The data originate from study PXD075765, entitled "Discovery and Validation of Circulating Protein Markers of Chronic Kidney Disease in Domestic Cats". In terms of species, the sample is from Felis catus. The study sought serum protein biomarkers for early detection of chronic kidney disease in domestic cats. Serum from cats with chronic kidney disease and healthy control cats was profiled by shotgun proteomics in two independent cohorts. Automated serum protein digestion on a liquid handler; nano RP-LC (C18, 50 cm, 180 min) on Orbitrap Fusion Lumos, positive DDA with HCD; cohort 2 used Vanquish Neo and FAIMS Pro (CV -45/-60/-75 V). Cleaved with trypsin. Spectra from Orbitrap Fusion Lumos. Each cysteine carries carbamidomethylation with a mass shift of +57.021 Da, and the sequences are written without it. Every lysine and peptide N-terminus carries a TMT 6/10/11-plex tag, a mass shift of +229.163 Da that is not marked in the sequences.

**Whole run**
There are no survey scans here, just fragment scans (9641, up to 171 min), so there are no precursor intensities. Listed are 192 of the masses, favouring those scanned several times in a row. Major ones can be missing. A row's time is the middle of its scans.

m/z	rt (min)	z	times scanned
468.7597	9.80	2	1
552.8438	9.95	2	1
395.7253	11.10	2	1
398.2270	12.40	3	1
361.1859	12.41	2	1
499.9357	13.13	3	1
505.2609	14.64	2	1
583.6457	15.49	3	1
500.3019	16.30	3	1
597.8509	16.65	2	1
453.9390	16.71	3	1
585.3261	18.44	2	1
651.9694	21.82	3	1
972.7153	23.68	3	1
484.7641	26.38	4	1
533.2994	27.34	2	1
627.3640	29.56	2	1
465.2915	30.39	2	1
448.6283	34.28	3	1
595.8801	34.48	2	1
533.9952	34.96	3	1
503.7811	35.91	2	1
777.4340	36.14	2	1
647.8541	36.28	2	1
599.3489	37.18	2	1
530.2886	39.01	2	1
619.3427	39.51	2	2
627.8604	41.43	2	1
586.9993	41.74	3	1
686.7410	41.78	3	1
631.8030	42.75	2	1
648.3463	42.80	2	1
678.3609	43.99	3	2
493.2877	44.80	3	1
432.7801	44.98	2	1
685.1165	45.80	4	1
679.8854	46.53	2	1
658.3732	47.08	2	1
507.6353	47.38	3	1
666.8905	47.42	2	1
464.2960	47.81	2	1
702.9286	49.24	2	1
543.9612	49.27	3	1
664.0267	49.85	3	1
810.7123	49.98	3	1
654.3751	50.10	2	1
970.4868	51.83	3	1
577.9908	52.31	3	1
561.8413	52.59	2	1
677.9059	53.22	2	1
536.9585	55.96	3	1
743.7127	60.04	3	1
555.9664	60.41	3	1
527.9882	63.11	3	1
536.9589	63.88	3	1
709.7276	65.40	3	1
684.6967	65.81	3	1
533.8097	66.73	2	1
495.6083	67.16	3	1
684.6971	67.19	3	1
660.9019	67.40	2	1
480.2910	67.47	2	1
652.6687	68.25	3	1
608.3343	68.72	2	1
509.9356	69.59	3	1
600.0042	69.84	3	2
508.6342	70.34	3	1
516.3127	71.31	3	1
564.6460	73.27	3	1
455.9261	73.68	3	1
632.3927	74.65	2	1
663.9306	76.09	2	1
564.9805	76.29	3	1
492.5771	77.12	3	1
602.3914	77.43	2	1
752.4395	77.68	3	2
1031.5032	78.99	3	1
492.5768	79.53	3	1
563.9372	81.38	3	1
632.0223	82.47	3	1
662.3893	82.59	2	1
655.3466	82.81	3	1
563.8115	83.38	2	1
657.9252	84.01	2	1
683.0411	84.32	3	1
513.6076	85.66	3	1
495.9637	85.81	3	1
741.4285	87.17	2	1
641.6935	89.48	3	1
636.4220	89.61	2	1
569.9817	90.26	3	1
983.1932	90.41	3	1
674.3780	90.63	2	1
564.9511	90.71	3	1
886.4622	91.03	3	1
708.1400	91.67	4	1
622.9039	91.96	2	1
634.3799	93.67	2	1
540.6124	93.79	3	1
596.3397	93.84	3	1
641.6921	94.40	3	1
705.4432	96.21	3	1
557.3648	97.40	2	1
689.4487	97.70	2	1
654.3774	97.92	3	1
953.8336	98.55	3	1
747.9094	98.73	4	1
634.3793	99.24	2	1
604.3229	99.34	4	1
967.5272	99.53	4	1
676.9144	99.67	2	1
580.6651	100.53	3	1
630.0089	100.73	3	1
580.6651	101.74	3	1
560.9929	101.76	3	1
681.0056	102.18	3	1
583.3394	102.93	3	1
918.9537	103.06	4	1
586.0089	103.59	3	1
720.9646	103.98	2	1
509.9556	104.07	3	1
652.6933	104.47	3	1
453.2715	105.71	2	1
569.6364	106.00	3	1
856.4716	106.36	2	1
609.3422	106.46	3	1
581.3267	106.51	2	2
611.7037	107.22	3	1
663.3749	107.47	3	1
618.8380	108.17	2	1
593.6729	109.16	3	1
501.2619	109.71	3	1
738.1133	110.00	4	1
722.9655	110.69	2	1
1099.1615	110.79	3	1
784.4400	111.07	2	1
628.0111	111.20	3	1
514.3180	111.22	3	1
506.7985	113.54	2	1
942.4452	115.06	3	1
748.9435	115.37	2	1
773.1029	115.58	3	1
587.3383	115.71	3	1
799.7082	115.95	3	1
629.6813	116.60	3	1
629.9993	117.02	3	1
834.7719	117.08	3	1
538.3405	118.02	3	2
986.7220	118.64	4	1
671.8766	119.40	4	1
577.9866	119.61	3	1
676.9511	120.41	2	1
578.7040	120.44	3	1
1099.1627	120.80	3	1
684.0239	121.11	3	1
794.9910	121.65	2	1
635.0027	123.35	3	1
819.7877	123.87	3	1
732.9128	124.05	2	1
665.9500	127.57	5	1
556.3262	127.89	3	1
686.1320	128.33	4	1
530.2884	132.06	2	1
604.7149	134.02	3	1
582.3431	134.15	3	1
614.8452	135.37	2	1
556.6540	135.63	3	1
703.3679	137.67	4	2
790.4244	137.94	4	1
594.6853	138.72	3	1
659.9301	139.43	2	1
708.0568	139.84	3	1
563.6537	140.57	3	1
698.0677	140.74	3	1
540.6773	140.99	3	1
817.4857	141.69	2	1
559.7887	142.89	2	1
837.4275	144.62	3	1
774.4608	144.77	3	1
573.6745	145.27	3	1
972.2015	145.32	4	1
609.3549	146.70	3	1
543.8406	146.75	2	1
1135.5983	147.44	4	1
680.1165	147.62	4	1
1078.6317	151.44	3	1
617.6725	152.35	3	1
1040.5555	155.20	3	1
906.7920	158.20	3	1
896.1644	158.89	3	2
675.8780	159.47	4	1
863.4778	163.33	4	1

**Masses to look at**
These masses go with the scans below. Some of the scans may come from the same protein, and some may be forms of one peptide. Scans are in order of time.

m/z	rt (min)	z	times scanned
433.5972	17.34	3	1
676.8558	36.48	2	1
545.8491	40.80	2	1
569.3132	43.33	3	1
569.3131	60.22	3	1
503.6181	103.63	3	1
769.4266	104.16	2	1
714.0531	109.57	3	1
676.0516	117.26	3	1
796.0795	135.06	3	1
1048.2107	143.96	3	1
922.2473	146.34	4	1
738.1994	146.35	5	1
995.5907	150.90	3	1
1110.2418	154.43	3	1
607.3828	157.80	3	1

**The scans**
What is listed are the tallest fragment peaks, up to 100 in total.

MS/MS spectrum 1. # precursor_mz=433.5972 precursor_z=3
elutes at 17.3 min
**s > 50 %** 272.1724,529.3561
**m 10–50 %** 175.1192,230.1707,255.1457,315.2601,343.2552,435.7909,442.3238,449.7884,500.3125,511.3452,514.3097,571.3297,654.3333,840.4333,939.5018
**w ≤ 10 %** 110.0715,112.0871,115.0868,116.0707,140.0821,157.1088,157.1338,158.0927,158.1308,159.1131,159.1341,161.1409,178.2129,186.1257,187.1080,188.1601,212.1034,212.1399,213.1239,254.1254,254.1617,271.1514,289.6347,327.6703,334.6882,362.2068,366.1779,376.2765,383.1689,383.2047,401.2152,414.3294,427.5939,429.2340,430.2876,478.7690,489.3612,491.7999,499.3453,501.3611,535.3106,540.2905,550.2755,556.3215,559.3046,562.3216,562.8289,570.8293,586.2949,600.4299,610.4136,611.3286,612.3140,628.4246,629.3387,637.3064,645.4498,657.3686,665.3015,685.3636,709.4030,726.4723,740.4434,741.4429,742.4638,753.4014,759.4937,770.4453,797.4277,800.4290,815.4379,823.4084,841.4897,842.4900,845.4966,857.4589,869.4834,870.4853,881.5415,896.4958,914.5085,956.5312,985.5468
Explained peaks:
- imm. R-NH3, 112.0871
- y(1)-H2O, 157.1088
- y(1)-NH3, 158.0927
- internal VS-CO, 159.1131
- y(1), 175.1192
- internal VS, 187.1080
- tag ion, 230.1707
- y(2)-H2O, 254.1617
- y(2)-NH3, 255.1457
- internal NR, 271.1514
- y(2), 272.1724
- a(1), 315.2601
- y(5)-NH3²⁺, 327.6703
- b(1), 343.2552
- y(3)-H2O, 383.2047
- y(3), 401.2152
- a(2), 414.3294
- parent-H2O³⁺, 427.5939
- y(7)²⁺, 429.2340
- b(2), 442.3238
- b(6)²⁺, 449.7884
- y(8)²⁺, 478.7690
- a(3), 501.3611
- b(3)-H2O, 511.3452
- b(7)²⁺, 514.3097
- b(3), 529.3561
- y(4)-NH3, 540.2905
- a(4), 600.4299
- b(4)-H2O, 610.4136
- b(4), 628.4246
- y(5)-NH3, 654.3333
- b(5), 742.4638
- y(6)-NH3, 753.4014
- y(7)-NH3, 840.4333
- y(7), 857.4589
- b(6)-NH3, 881.5415
- y(8)-NH3, 939.5018
- y(8), 956.5312
Best candidate: IVSVNREPR
Estimated probability: 99%
Next best: none close
From: C4a anaphylatoxin (A0ABI7YU38)

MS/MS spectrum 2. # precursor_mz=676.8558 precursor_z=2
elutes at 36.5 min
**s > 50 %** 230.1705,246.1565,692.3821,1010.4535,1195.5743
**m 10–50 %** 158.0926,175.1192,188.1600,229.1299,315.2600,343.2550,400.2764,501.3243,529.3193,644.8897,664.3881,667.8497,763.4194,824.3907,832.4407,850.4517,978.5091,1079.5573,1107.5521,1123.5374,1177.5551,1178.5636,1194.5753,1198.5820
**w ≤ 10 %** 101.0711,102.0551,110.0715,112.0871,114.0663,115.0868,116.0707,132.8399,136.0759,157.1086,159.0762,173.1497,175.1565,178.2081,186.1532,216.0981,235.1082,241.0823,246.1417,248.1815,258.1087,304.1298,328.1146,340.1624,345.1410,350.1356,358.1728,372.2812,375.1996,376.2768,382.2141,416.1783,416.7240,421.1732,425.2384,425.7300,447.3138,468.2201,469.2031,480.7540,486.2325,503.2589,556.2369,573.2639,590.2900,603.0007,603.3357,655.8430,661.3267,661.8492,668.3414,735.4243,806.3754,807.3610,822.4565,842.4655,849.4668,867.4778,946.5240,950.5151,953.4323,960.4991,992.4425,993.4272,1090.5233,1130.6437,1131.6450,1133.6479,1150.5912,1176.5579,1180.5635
Explained peaks:
- imm. Q, 101.0711
- imm. E, 102.0551
- imm. R-NH3, 112.0871
- imm. Y, 136.0759
- y(1)-H2O, 157.1086
- y(1)-NH3, 158.0926
- internal AS, 159.0762
- y(1), 175.1192
- internal SQ, 216.0981
- y(2)-NH3, 229.1299
- tag ion, 230.1705
- internal YA, 235.1082
- y(2), 246.1565
- internal QE, 258.1087
- a(1), 315.2600
- b(1), 343.2550
- internal SQE, 345.1410
- internal GEY, 350.1356
- y(3)-NH3, 358.1728
- a(2), 372.2812
- y(3), 375.1996
- b(2), 400.2764
- internal ASQE, 416.1783
- internal GEYA, 421.1732
- y(8)-H2O²⁺, 468.2201
- y(4)-NH3, 486.2325
- a(3), 501.3243
- y(4), 503.2589
- b(3), 529.3193
- y(5)-NH3, 573.2639
- y(5), 590.2900
- y(6), 661.3267
- a(4), 664.3881
- parent-H2O²⁺, 667.8497
- parent-NH3²⁺, 668.3414
- b(4), 692.3821
- a(5), 735.4243
- b(5), 763.4194
- y(7)-H2O, 806.3754
- y(7)-NH3, 807.3610
- a(6), 822.4565
- y(7), 824.3907
- b(6)-H2O, 832.4407
- b(6), 850.4517
- a(7), 950.5151
- y(8), 953.4323
- b(7)-H2O, 960.4991
- b(7), 978.5091
- y(9)-H2O, 992.4425
- y(9)-NH3, 993.4272
- y(9), 1010.4535
- a(8), 1079.5573
- b(8)-NH3, 1090.5233
- b(8), 1107.5521
Best candidate: LGEYASQEAR
Estimated probability: 99%
Next best: none close
From: C4a anaphylatoxin (A0ABI7YU38)

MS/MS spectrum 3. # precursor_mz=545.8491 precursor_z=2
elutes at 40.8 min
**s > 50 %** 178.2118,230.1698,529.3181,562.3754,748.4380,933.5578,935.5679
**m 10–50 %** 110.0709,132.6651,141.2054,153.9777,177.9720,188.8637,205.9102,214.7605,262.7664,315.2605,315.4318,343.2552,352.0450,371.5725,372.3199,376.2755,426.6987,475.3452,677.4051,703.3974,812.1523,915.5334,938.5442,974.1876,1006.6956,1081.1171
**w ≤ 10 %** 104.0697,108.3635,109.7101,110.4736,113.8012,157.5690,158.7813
Explained peaks: nothing assigned
Best candidate: unidentified

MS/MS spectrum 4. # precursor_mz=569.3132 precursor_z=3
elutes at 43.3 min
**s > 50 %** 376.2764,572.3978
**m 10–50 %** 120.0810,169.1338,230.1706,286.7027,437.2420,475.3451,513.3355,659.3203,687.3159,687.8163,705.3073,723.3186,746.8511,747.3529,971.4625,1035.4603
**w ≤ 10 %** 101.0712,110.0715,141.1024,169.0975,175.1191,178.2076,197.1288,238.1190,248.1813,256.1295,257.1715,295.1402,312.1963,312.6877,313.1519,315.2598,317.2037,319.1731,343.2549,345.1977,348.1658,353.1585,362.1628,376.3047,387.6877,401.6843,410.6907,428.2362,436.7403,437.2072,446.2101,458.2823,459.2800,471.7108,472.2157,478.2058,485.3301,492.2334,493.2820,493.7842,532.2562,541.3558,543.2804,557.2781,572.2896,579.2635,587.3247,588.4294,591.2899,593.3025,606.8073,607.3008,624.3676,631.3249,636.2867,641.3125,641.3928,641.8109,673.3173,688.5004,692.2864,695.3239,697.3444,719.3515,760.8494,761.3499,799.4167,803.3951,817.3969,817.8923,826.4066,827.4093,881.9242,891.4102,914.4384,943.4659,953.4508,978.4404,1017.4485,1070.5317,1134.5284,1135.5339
Explained peaks:
- internal PA-CO, 141.1024
- internal PA, 169.0975
- internal VP-CO, 169.1338
- internal VP, 197.1288
- tag ion, 230.1706
- internal SPA-H2O, 238.1190
- internal SPA, 256.1295
- y(3)²⁺, 286.7027
- internal GSPA, 313.1519
- a(1), 317.2037
- b(1), 345.1977
- y(1), 376.2764
- b(2)-CH4SO, 428.2362
- y(2), 475.3451
- b(2), 492.2334
- b(4)-CH4SO, 572.2896
- y(3), 572.3978
- b(3), 579.2635
- b(4), 636.2867
- b(5)-CH4SO, 659.3203
- a(5), 695.3239
- b(5)-H2O, 705.3073
- b(5), 723.3186
- b(7)-CH4SO, 827.4093
- b(7), 891.4102
- b(8)-CH4SO, 914.4384
- b(9)-CH4SO, 971.4625
- b(8), 978.4404
- b(9)-H2O, 1017.4485
- b(9), 1035.4603
- b(10)-CH4SO, 1070.5317
- b(10), 1134.5284
Best candidate: DM[Oxidation]SGSPASGVPVK
Estimated probability: 99%
Next best: none close
From: C4a anaphylatoxin (A0ABI7YU38)

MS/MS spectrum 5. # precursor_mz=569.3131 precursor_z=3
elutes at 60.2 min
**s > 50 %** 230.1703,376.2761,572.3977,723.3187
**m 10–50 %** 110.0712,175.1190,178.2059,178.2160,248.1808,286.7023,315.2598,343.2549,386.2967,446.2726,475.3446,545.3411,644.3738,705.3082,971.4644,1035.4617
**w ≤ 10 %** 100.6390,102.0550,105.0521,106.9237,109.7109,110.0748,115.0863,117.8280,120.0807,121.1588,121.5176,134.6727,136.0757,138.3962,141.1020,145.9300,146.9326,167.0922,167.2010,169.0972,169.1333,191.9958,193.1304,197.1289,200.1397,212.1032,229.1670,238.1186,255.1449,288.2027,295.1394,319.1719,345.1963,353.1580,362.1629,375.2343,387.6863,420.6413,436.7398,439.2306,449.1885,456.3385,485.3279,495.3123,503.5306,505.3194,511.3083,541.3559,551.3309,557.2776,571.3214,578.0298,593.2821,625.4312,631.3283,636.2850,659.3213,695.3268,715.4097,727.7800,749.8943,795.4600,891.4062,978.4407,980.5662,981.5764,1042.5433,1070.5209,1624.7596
Same precursor as scan 4, but 17 min later. The peaks in common include that scan's b(5), b(7), b(8), b(9), y(1), y(2), y(3) and y(3)²⁺.
Explained peaks:
- tag ion, 230.1703
- y(3)²⁺, 286.7023
- b(1), 345.1963
- y(1), 376.2761
- y(2), 475.3446
- y(3), 572.3977
- b(4), 636.2850
- b(5)-CH4SO, 659.3213
- a(5), 695.3268
- b(5)-H2O, 705.3082
- b(5), 723.3187
- b(7), 891.4062
- b(9)-CH4SO, 971.4644
- b(8), 978.4407
- b(9), 1035.4617
Best candidate: DM[Oxidation]SGSPASGVPVK
Estimated probability: 99%
Next best: none close
From: C4a anaphylatoxin (A0ABI7YU38)

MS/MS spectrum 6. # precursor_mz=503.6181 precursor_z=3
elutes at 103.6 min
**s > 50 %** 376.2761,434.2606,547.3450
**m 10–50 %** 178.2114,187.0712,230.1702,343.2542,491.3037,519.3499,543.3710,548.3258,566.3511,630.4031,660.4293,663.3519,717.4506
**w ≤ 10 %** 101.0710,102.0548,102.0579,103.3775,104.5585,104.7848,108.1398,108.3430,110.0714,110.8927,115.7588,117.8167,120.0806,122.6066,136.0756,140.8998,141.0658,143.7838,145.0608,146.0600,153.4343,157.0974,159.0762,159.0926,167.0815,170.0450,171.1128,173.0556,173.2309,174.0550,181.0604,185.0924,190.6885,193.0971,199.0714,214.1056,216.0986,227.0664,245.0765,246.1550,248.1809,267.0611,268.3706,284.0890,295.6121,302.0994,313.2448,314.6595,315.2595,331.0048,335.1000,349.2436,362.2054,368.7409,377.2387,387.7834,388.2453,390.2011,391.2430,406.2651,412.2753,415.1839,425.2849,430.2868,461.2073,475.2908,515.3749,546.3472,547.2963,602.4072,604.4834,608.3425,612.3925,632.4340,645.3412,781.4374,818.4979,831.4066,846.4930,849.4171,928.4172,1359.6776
Explained peaks:
- imm. E, 102.0548
- imm. F, 120.0806
- internal DG-CO, 145.0608
- internal GE-CO, 159.0762
- internal GL, 171.1128
- internal DG, 173.0556
- internal GE, 187.0712
- internal ED-H2O, 227.0664
- tag ion, 230.1702
- internal ED, 245.0765
- y(2)²⁺, 246.1550
- internal GED-H2O, 284.0890
- internal GED, 302.0994
- a(1), 349.2436
- y(1), 376.2761
- b(1), 377.2387
- a(2), 406.2651
- internal LGED, 415.1839
- b(2), 434.2606
- y(2), 491.3037
- a(3), 519.3499
- b(3), 547.3450
- y(3), 548.3258
- a(4), 632.4340
- y(4)-H2O, 645.3412
- b(4), 660.4293
- y(4), 663.3519
- b(5), 717.4506
- a(6), 818.4979
- y(6)-H2O, 831.4066
- b(6), 846.4930
- y(6), 849.4171
Best candidate: FGLLGEDGDK
Estimated probability: 99%
Next best: none close
From: C4a anaphylatoxin (A0ABI7YU38)

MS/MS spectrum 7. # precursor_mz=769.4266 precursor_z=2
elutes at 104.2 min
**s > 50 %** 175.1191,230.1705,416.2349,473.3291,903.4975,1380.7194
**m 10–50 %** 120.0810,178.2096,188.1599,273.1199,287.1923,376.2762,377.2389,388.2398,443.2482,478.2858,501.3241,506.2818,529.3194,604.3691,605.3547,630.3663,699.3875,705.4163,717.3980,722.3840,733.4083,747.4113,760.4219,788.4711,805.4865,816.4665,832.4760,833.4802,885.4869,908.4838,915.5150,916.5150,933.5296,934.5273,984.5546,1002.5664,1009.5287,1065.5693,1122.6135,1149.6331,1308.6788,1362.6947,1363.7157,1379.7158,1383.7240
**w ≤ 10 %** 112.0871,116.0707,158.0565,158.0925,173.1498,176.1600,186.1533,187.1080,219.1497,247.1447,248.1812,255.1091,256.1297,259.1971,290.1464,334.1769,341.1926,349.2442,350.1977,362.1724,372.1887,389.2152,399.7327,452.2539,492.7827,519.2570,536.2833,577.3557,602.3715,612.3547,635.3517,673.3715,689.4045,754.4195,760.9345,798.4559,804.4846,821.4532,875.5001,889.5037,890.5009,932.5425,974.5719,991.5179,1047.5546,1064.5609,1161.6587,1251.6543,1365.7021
Explained peaks:
- imm. R-NH3, 112.0871
- imm. F, 120.0810
- y(1)-NH3, 158.0925
- y(1), 175.1191
- internal SV, 187.1080
- internal VF-CO, 219.1497
- tag ion, 230.1705
- internal VF, 247.1447
- a(1), 259.1971
- y(2)-NH3, 273.1199
- b(1), 287.1923
- y(2), 290.1464
- internal SVF, 334.1769
- internal FVD, 362.1724
- y(3)-NH3, 372.1887
- a(2), 388.2398
- y(3), 389.2152
- b(2), 416.2349
- a(3), 501.3241
- y(4)-NH3, 519.2570
- b(3), 529.3194
- y(4), 536.2833
- a(4), 602.3715
- b(4)-H2O, 612.3547
- b(4), 630.3663
- y(5), 635.3517
- a(5), 689.4045
- b(5)-H2O, 699.3875
- b(5), 717.3980
- y(6), 722.3840
- parent-H2O²⁺, 760.4219
- a(6), 788.4711
- b(6)-H2O, 798.4559
- b(6), 816.4665
- y(7), 821.4532
- a(7), 875.5001
- b(7)-H2O, 885.4869
- b(7), 903.4975
- y(8), 908.4838
- a(8), 974.5719
- b(8)-H2O, 984.5546
- y(9)-H2O, 991.5179
- b(8), 1002.5664
- y(9), 1009.5287
- y(10), 1122.6135
- b(9), 1149.6331
- y(11), 1251.6543
Best candidate: GELTSVSVFVDR
Estimated probability: 99%
Next best: none close
From: C4a anaphylatoxin (A0ABI7YU38)

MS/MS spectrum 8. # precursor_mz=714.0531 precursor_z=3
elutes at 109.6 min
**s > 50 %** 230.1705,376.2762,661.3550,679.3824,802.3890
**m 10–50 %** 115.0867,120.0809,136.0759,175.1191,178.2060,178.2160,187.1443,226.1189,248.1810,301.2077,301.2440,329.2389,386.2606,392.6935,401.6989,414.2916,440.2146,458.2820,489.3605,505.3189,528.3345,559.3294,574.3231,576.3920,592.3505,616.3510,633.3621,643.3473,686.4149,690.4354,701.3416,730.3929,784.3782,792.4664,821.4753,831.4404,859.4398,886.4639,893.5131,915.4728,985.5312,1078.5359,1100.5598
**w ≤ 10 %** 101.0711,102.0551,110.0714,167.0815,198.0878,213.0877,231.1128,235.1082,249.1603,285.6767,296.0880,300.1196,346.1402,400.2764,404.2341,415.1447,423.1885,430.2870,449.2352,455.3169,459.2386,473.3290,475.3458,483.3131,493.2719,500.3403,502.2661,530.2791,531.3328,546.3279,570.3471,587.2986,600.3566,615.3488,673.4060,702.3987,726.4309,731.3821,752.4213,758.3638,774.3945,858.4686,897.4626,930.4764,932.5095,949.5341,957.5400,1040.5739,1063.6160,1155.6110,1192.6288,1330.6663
Explained peaks:
- imm. Q, 101.0711
- imm. E, 102.0551
- imm. F, 120.0809
- tag ion, 230.1705
- b(1), 301.2077
- y(1), 376.2762
- b(2), 414.2916
- internal PQVD, 440.2146
- y(2), 505.3189
- a(3), 546.3279
- b(3), 574.3231
- y(3), 592.3505
- a(4), 633.3621
- b(4)-H2O, 643.3473
- b(4), 661.3550
- y(4), 679.3824
- y(5), 792.4664
- a(6), 858.4686
- b(6), 886.4639
- y(6), 893.5131
- a(7), 957.5400
- b(7), 985.5312
- y(7), 1040.5739
- b(8), 1100.5598
- y(8), 1155.6110
- b(10)-H2O, 1330.6663
Best candidate: ALCSPQVDFTLSSEK
Estimated probability: 99%
Next best: none close
From: C4a anaphylatoxin (A0ABI7YU38)

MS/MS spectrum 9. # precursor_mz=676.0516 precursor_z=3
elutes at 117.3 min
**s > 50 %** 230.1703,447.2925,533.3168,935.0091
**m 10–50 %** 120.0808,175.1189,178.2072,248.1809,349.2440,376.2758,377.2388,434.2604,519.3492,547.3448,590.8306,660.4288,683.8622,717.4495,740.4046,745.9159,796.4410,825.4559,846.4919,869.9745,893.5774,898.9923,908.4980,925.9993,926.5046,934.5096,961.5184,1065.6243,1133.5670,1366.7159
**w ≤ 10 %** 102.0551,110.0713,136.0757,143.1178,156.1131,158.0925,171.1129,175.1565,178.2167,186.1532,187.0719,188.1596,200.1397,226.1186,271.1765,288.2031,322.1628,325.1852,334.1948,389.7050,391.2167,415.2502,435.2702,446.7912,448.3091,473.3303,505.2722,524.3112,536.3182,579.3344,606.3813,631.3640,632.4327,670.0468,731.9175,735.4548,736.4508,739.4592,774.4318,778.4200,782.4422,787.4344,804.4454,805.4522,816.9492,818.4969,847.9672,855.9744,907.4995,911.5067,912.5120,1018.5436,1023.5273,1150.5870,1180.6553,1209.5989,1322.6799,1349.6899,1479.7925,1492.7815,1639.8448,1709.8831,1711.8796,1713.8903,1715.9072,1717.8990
Against scan 6, the neutral mass is about 517.30 Da heavier. Recurring here: that scan's b(1), b(2), b(3), b(4), b(5) and b(6). Shifted by that mass: that scan's y(1) to 893.5774 (y(5) here), y(3) to 1065.6243 (y(7) here), y(4) to 1180.6553 (y(8) here), y(6) to 1366.7159 (y(10) here).
Explained peaks:
- imm. E, 102.0551
- imm. F, 120.0808
- internal GL-CO, 143.1178
- y(1)-NH3, 158.0925
- internal GL, 171.1129
- y(1), 175.1189
- internal GE, 187.0719
- tag ion, 230.1703
- y(2)-NH3, 271.1765
- y(2), 288.2031
- a(1), 349.2440
- b(1), 377.2388
- b(2), 434.2604
- y(3), 435.2702
- y(5)²⁺, 447.2925
- a(3), 519.3492
- y(7)-H2O²⁺, 524.3112
- y(7)²⁺, 533.3168
- y(4), 536.3182
- b(3), 547.3448
- y(8)²⁺, 590.8306
- internal KTF, 606.3813
- internal GDKT, 631.3640
- a(4), 632.4327
- b(4), 660.4288
- parent-H2O³⁺, 670.0468
- y(10)²⁺, 683.8622
- b(5), 717.4495
- y(11)²⁺, 740.4046
- b(10)²⁺, 745.9159
- b(11)-H2O²⁺, 787.4344
- b(11)²⁺, 796.4410
- y(13)-NH3²⁺, 816.9492
- a(6), 818.4969
- y(13)²⁺, 825.4559
- b(6), 846.4919
- b(12)²⁺, 869.9745
- y(5), 893.5774
- b(7), 961.5184
- b(8), 1018.5436
- y(7), 1065.6243
- b(9), 1133.5670
- y(8), 1180.6553
- y(10)-NH3, 1349.6899
- y(10), 1366.7159
- y(11), 1479.7925
Best candidate: FGLLGEDGDKTFLR
Estimated probability: 99%
Next best: none close
From: C4a anaphylatoxin (A0ABI7YU38)

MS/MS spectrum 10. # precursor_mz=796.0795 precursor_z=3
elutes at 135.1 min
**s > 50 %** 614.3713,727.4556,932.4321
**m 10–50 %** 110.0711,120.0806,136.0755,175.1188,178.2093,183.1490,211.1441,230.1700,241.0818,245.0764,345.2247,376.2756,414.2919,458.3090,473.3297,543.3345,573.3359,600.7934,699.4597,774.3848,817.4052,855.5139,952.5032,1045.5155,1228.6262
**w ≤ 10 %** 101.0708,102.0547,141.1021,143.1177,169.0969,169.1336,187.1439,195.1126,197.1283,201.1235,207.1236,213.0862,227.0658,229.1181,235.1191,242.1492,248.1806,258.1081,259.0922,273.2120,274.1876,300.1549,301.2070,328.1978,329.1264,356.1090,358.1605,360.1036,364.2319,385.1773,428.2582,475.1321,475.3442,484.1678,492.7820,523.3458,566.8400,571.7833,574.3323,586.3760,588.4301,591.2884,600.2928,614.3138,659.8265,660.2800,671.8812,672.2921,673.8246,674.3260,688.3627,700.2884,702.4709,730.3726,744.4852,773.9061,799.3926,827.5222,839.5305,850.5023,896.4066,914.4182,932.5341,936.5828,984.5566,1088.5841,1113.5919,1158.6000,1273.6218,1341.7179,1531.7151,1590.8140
Explained peaks:
- imm. Q, 101.0708
- imm. E, 102.0547
- y(1), 175.1188
- internal DL-CO, 201.1235
- internal ED-H2O, 227.0658
- internal DL, 229.1181
- tag ion, 230.1700
- internal EE-H2O, 241.0818
- internal LQ, 242.1492
- internal ED, 245.0764
- internal QE, 258.1081
- internal EE, 259.0922
- a(1), 273.2120
- y(2), 274.1876
- internal DIA, 300.1549
- b(1), 301.2070
- y(3)-NH3, 328.1978
- y(3), 345.2247
- internal EDL, 358.1605
- internal DED, 360.1036
- b(2), 414.2919
- y(4), 458.3090
- internal DEDD, 475.1321
- b(3), 543.3345
- y(5), 573.3359
- a(4), 586.3760
- b(4), 614.3713
- y(6), 688.3627
- a(5), 699.4597
- b(5), 727.4556
- y(7)-H2O, 799.3926
- y(7), 817.4052
- a(6), 827.5222
- b(6), 855.5139
- y(8)-H2O, 914.4182
- y(8), 932.4321
- b(7), 984.5566
- y(9), 1045.5155
- b(8), 1113.5919
- y(10), 1158.6000
- b(9), 1228.6262
- y(11), 1273.6218
- b(10), 1341.7179
- y(13), 1531.7151
Best candidate: ALEALQEEDLIDEDDIAVR
Estimated probability: 99%
Next best: none close
From: C4a anaphylatoxin (A0ABI7YU38)

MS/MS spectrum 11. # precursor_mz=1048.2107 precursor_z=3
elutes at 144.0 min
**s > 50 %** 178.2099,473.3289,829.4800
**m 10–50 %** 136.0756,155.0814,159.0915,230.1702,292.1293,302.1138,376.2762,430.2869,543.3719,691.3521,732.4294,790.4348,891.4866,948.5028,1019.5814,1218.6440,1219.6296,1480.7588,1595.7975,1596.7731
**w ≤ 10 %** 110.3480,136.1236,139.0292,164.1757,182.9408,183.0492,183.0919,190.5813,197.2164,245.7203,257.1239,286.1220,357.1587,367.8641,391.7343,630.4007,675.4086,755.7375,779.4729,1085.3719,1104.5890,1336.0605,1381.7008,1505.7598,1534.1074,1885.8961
Explained peaks:
- imm. Y, 136.0756
- internal PG, 155.0814
- imm. W, 159.0915
- tag ion, 230.1702
- internal QQ, 257.1239
- internal PGM, 286.1220
- internal YQ, 292.1293
- internal DW, 302.1138
- internal PGMA, 357.1587
- y(1), 376.2762
- b(2), 430.2869
- y(2), 473.3289
- b(3), 543.3719
- b(4), 630.4007
- y(4), 675.4086
- y(5), 732.4294
- b(5), 790.4348
- y(6), 829.4800
- b(6), 891.4866
- b(7), 948.5028
- b(9), 1104.5890
- b(10), 1218.6440
- b(11), 1381.7008
- b(12), 1480.7588
- b(13), 1595.7975
Best candidate: VTISCTGVGNYVDWYQQIPGMAPK
Estimated probability: 99%
Next best: none close
From: Ig lambda variable (A0A291NHC4)

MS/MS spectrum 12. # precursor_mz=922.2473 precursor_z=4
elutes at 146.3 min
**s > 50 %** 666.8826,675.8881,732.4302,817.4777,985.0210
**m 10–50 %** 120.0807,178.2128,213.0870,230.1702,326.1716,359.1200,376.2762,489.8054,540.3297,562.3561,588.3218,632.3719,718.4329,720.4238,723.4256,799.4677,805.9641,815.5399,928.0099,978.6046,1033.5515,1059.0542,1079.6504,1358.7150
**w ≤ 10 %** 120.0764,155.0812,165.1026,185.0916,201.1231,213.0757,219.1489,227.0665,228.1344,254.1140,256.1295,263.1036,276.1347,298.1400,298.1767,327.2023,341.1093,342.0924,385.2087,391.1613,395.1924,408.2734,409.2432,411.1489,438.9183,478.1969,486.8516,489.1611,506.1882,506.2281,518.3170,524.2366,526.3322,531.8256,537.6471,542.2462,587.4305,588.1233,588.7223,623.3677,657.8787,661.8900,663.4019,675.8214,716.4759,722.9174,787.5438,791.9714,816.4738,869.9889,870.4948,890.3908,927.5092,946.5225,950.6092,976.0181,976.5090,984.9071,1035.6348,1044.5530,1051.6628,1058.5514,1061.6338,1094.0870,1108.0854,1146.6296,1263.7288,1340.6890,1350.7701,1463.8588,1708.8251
Explained peaks:
- imm. F, 120.0807
- internal PG, 155.0812
- internal PS, 185.0916
- internal SL, 201.1231
- internal PD, 213.0870
- tag ion, 230.1702
- internal PGT, 256.1295
- internal DF, 263.1036
- internal FQ, 276.1347
- internal IPD, 326.1716
- internal QDD, 359.1200
- y(1), 376.2762
- internal PSSL, 385.2087
- internal FQD, 391.1613
- b(3)²⁺, 408.2734
- y(5)²⁺, 409.2432
- b(4)²⁺, 489.8054
- internal FQDD, 506.1882
- b(5)²⁺, 540.3297
- internal PDISE, 542.2462
- y(2), 562.3561
- b(1), 587.4305
- b(7)-H2O²⁺, 623.3677
- b(7)²⁺, 632.3719
- y(3), 663.4019
- b(8)-H2O²⁺, 666.8826
- b(8)²⁺, 675.8881
- b(2), 716.4759
- y(4), 720.4238
- b(9)-H2O²⁺, 723.4256
- b(9)²⁺, 732.4302
- a(3), 787.5438
- y(5)-H2O, 799.4677
- b(10)²⁺, 805.9641
- b(3), 815.5399
- y(5), 817.4777
- b(11)²⁺, 869.9889
- b(11)²⁺ iso1, 870.4948
- b(12)²⁺, 927.5092
- b(12)²⁺ iso1, 928.0099
- y(6), 946.5225
- a(4), 950.6092
- b(13)-H2O²⁺, 976.0181
- b(13)-NH3²⁺, 976.5090
- b(4), 978.6046
- b(13)²⁺, 985.0210
- y(7), 1033.5515
- a(5), 1051.6628
- b(14)²⁺, 1058.5514
- b(14)²⁺ iso1, 1059.0542
- b(5)-H2O, 1061.6338
- b(5), 1079.6504
- b(15)²⁺, 1108.0854
- y(8), 1146.6296
- b(7), 1263.7288
- b(8), 1350.7701
- y(10), 1358.7150
- b(9), 1463.8588
Best candidate: KEVYTPSSLFQDDFVIPDISEPGTWK
Estimated probability: 99%
Next best: none close
From: C4a anaphylatoxin (A0ABI7YU38)

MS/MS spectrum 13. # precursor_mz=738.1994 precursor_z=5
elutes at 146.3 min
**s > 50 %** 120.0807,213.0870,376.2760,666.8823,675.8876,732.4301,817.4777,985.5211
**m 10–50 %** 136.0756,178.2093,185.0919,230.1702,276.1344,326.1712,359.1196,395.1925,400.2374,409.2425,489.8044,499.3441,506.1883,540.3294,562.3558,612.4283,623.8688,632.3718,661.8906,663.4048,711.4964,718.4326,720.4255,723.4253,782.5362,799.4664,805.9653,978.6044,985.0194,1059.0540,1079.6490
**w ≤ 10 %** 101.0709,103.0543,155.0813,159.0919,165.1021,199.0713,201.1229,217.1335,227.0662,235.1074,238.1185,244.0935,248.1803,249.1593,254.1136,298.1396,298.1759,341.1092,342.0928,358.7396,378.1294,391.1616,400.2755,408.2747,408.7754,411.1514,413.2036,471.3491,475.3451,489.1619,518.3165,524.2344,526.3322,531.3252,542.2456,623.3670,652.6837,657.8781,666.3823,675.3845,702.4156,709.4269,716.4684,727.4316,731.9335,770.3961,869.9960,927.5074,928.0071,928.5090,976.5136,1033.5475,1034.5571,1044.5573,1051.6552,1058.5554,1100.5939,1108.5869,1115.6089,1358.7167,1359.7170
Explained peaks:
- imm. Q, 101.0709
- imm. F, 120.0807
- imm. Y, 136.0756
- internal PG, 155.0813
- imm. W, 159.0919
- internal PS, 185.0919
- internal SL, 201.1229
- internal PD, 213.0870
- tag ion, 230.1702
- internal QD, 244.0935
- internal FQ, 276.1344
- internal IPD, 326.1712
- b(2)²⁺, 358.7396
- internal QDD, 359.1196
- y(1), 376.2760
- internal DDF, 378.1294
- internal FQD, 391.1616
- y(5)-H2O²⁺, 400.2374
- b(3)²⁺, 408.2747
- b(3)²⁺ iso1, 408.7754
- y(5)²⁺, 409.2425
- internal PDIS, 413.2036
- b(4)²⁺, 489.8044
- internal FQDD, 506.1883
- b(5)-H2O²⁺, 531.3252
- b(5)²⁺, 540.3294
- internal PDISE, 542.2456
- y(2), 562.3558
- b(7)-H2O²⁺, 623.3670
- b(7)-H2O²⁺ iso1, 623.8688
- b(7)²⁺, 632.3718
- y(3), 663.4048
- b(8)-H2O²⁺, 666.8823
- b(8)²⁺, 675.8876
- y(4)-H2O, 702.4156
- b(2), 716.4684
- y(4), 720.4255
- b(9)-H2O²⁺, 723.4253
- b(9)²⁺, 732.4301
- y(5)-H2O, 799.4664
- b(10)²⁺, 805.9653
- y(5), 817.4777
- b(11)²⁺, 869.9960
- b(12)²⁺, 927.5074
- b(12)²⁺ iso1, 928.0071
- y(6)-H2O, 928.5090
- b(13)-NH3²⁺, 976.5136
- b(4), 978.6044
- b(13)²⁺, 985.0194
- b(13)²⁺ iso1, 985.5211
- y(7), 1033.5475
- y(7) iso1, 1034.5571
- a(5), 1051.6552
- b(14)²⁺, 1058.5554
- b(14)²⁺ iso1, 1059.0540
- b(5), 1079.6490
- y(10), 1358.7167
- y(10) iso1, 1359.7170
Best candidate: KEVYTPSSLFQDDFVIPDISEPGTWK at M+1
Estimated probability: 99%
Next best: none close
From: C4a anaphylatoxin (A0ABI7YU38)

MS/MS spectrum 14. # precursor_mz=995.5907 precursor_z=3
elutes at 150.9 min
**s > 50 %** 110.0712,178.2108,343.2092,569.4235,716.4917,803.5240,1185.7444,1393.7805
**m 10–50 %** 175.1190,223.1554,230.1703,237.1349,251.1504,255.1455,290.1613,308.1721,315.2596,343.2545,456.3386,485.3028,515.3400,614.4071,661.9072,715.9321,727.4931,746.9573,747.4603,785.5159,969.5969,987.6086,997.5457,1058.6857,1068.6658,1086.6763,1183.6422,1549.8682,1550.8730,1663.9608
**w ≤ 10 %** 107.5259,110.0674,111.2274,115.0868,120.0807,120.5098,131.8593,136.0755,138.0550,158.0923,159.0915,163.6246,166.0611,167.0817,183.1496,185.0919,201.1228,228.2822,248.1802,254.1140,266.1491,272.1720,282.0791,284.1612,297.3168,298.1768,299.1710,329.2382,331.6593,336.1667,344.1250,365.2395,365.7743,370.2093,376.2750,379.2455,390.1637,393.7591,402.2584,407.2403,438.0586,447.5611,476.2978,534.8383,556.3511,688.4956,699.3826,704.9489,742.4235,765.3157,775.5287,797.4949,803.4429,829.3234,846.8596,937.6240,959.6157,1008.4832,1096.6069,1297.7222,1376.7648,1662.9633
Explained peaks:
- imm. H, 110.0712
- imm. F, 120.0807
- y(1)-NH3, 158.0923
- internal SP-H2O, 167.0817
- y(1), 175.1190
- internal SP, 185.0919
- internal LS, 201.1228
- internal HL-CO, 223.1554
- tag ion, 230.1703
- internal VH, 237.1349
- internal HL, 251.1504
- y(2)-NH3, 255.1455
- internal PSV-H2O, 266.1491
- y(2), 272.1720
- internal PSV, 284.1612
- internal PLS, 298.1768
- internal GLQ, 299.1710
- internal HLG, 308.1721
- a(1), 315.2596
- y(3), 343.2092
- b(1), 343.2545
- internal QLQ, 370.2093
- internal VHLG, 407.2403
- b(2), 456.3386
- b(3), 569.4235
- b(10)²⁺, 661.9072
- a(4), 688.4956
- y(6), 699.3826
- b(4), 716.4917
- b(12)²⁺, 746.9573
- a(5), 775.5287
- b(5)-H2O, 785.5159
- b(5), 803.5240
- a(7), 959.6157
- b(7)-H2O, 969.5969
- b(7), 987.6086
- y(9), 997.5457
- a(8), 1058.6857
- b(8)-H2O, 1068.6658
- b(8), 1086.6763
- y(10), 1096.6069
- y(11), 1183.6422
- b(9), 1185.7444
- y(13)-NH3, 1376.7648
- y(13), 1393.7805
- y(15), 1549.8682
- y(15) iso1, 1550.8730
- y(16), 1662.9633
- y(16) iso1, 1663.9608
Best candidate: LLLFSPSVVHLGVPLSVGLQLQDAPR
Estimated probability: 99%
Next best: none close
From: C4a anaphylatoxin (A0ABI7YU38)

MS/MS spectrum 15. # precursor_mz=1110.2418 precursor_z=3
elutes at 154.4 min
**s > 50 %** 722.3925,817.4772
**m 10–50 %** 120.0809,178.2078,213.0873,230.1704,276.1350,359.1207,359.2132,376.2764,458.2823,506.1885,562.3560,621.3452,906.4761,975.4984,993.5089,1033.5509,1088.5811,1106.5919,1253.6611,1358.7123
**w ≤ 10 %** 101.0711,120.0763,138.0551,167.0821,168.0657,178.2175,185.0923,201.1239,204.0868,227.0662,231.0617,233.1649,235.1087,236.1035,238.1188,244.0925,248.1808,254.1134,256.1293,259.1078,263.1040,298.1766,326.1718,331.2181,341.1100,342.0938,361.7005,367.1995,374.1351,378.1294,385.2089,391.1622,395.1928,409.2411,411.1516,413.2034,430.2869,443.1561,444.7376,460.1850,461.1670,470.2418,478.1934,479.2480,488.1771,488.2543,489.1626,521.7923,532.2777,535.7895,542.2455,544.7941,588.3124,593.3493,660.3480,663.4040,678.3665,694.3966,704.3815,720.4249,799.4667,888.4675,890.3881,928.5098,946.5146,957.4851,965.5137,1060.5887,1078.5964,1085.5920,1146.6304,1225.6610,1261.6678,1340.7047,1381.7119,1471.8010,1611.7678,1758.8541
Compared with scan 12, the neutral mass is about 357.26 Da lighter. Shared peaks include scan 12's y(3), y(4), y(5), y(5)²⁺, y(6), y(7), y(8) and y(10). Shifted by that mass: that scan's b(2) to 359.2132 (b(1) here), b(3) to 458.2823 (b(2) here), b(4) to 621.3452 (b(3) here), b(5) to 722.3925 (b(4) here), b(7) to 906.4761 (b(6) here).
Explained peaks:
- imm. Q, 101.0711
- imm. F, 120.0809
- internal PS-H2O, 167.0821
- internal PS, 185.0923
- internal SL, 201.1239
- internal PD, 213.0873
- tag ion, 230.1704
- internal DD, 231.0617
- internal DF-CO, 235.1087
- internal PGT-H2O, 238.1188
- internal QD, 244.0925
- internal PGT, 256.1293
- internal DF, 263.1040
- internal FQ, 276.1350
- internal IPD, 326.1718
- a(1), 331.2181
- internal QDD, 359.1207
- b(1), 359.2132
- y(1), 376.2764
- internal DDF, 378.1294
- internal PSSL, 385.2089
- internal FQD, 391.1622
- y(5)²⁺, 409.2411
- internal PDIS, 413.2034
- a(2), 430.2869
- b(2), 458.2823
- internal FQDD, 506.1885
- internal PSSLF, 532.2777
- internal PDISE, 542.2455
- y(2), 562.3560
- a(3), 593.3493
- b(3), 621.3452
- y(3), 663.4040
- a(4), 694.3966
- b(4)-H2O, 704.3815
- y(4), 720.4249
- b(4), 722.3925
- y(5)-H2O, 799.4667
- y(5), 817.4772
- b(6)-H2O, 888.4675
- b(6), 906.4761
- y(6)-H2O, 928.5098
- y(6), 946.5146
- a(7), 965.5137
- b(7)-H2O, 975.4984
- b(7), 993.5089
- y(7), 1033.5509
- a(8), 1078.5964
- b(8)-H2O, 1088.5811
- b(8), 1106.5919
- y(8), 1146.6304
- a(9), 1225.6610
- b(9), 1253.6611
- y(9), 1261.6678
- y(10)-H2O, 1340.7047
- y(10), 1358.7123
- b(10), 1381.7119
- y(11), 1471.8010
- b(12), 1611.7678
- b(13), 1758.8541
Best candidate: EVYTPSSLFQDDFVIPDISEPGTWK
Estimated probability: 99%
Next best: none close
From: C4a anaphylatoxin (A0ABI7YU38)

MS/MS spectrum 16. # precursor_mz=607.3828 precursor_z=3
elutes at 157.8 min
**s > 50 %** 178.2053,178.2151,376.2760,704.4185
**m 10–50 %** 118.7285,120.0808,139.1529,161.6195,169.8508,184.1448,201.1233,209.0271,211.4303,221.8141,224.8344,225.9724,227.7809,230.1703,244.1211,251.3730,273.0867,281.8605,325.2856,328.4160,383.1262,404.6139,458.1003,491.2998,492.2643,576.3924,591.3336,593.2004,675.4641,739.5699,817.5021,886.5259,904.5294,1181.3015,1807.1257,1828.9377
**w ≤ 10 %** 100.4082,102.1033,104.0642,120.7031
Explained peaks:
- imm. F, 120.0808
- tag ion, 230.1703
- y(1), 376.2760
- b(2), 492.2643
- y(3), 576.3924
- b(3), 591.3336
- y(4), 675.4641
- b(4), 704.4185
- b(5), 817.5021
- b(6)-H2O, 886.5259
- b(6), 904.5294
Best candidate: DFVLLSLQVSLK
Estimated probability: 99%
Next best: none close
From: C4a anaphylatoxin (A0ABI7YU38)

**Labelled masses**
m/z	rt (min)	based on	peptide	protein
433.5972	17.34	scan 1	IVSVNREPR	C4a anaphylatoxin (A0ABI7YU38)
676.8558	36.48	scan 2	LGEYASQEAR	C4a anaphylatoxin (A0ABI7YU38)
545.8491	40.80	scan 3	unknown	-
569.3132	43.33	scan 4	DM[Oxidation]SGSPASGVPVK	C4a anaphylatoxin (A0ABI7YU38)
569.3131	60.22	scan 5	DM[Oxidation]SGSPASGVPVK	C4a anaphylatoxin (A0ABI7YU38)
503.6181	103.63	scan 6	FGLLGEDGDK	C4a anaphylatoxin (A0ABI7YU38)
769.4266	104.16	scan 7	GELTSVSVFVDR	C4a anaphylatoxin (A0ABI7YU38)
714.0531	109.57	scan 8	ALCSPQVDFTLSSEK	C4a anaphylatoxin (A0ABI7YU38)
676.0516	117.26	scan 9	FGLLGEDGDKTFLR	C4a anaphylatoxin (A0ABI7YU38)
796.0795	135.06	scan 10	ALEALQEEDLIDEDDIAVR	C4a anaphylatoxin (A0ABI7YU38)
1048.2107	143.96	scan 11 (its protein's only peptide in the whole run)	VTISCTGVGNYVDWYQQIPGMAPK	Ig lambda variable (A0A291NHC4) (rests on one peptide)
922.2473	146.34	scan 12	KEVYTPSSLFQDDFVIPDISEPGTWK	C4a anaphylatoxin (A0ABI7YU38)
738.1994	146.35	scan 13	KEVYTPSSLFQDDFVIPDISEPGTWK at M+1	C4a anaphylatoxin (A0ABI7YU38)
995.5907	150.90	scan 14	LLLFSPSVVHLGVPLSVGLQLQDAPR	C4a anaphylatoxin (A0ABI7YU38)
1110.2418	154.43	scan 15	EVYTPSSLFQDDFVIPDISEPGTWK	C4a anaphylatoxin (A0ABI7YU38)
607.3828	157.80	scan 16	DFVLLSLQVSLK	C4a anaphylatoxin (A0ABI7YU38)

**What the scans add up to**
- Scans 1, 2, 4, 5, 6, 7, 8, 9, 10, 12, 13, 14, 15 and 16: 12 peptides of C4a anaphylatoxin (A0ABI7YU38). These scans cover residues 128-153, 171-197, 294-319, 389-402, 497-509, 619-639, 795-804 and 861-879 of its 1848 residues.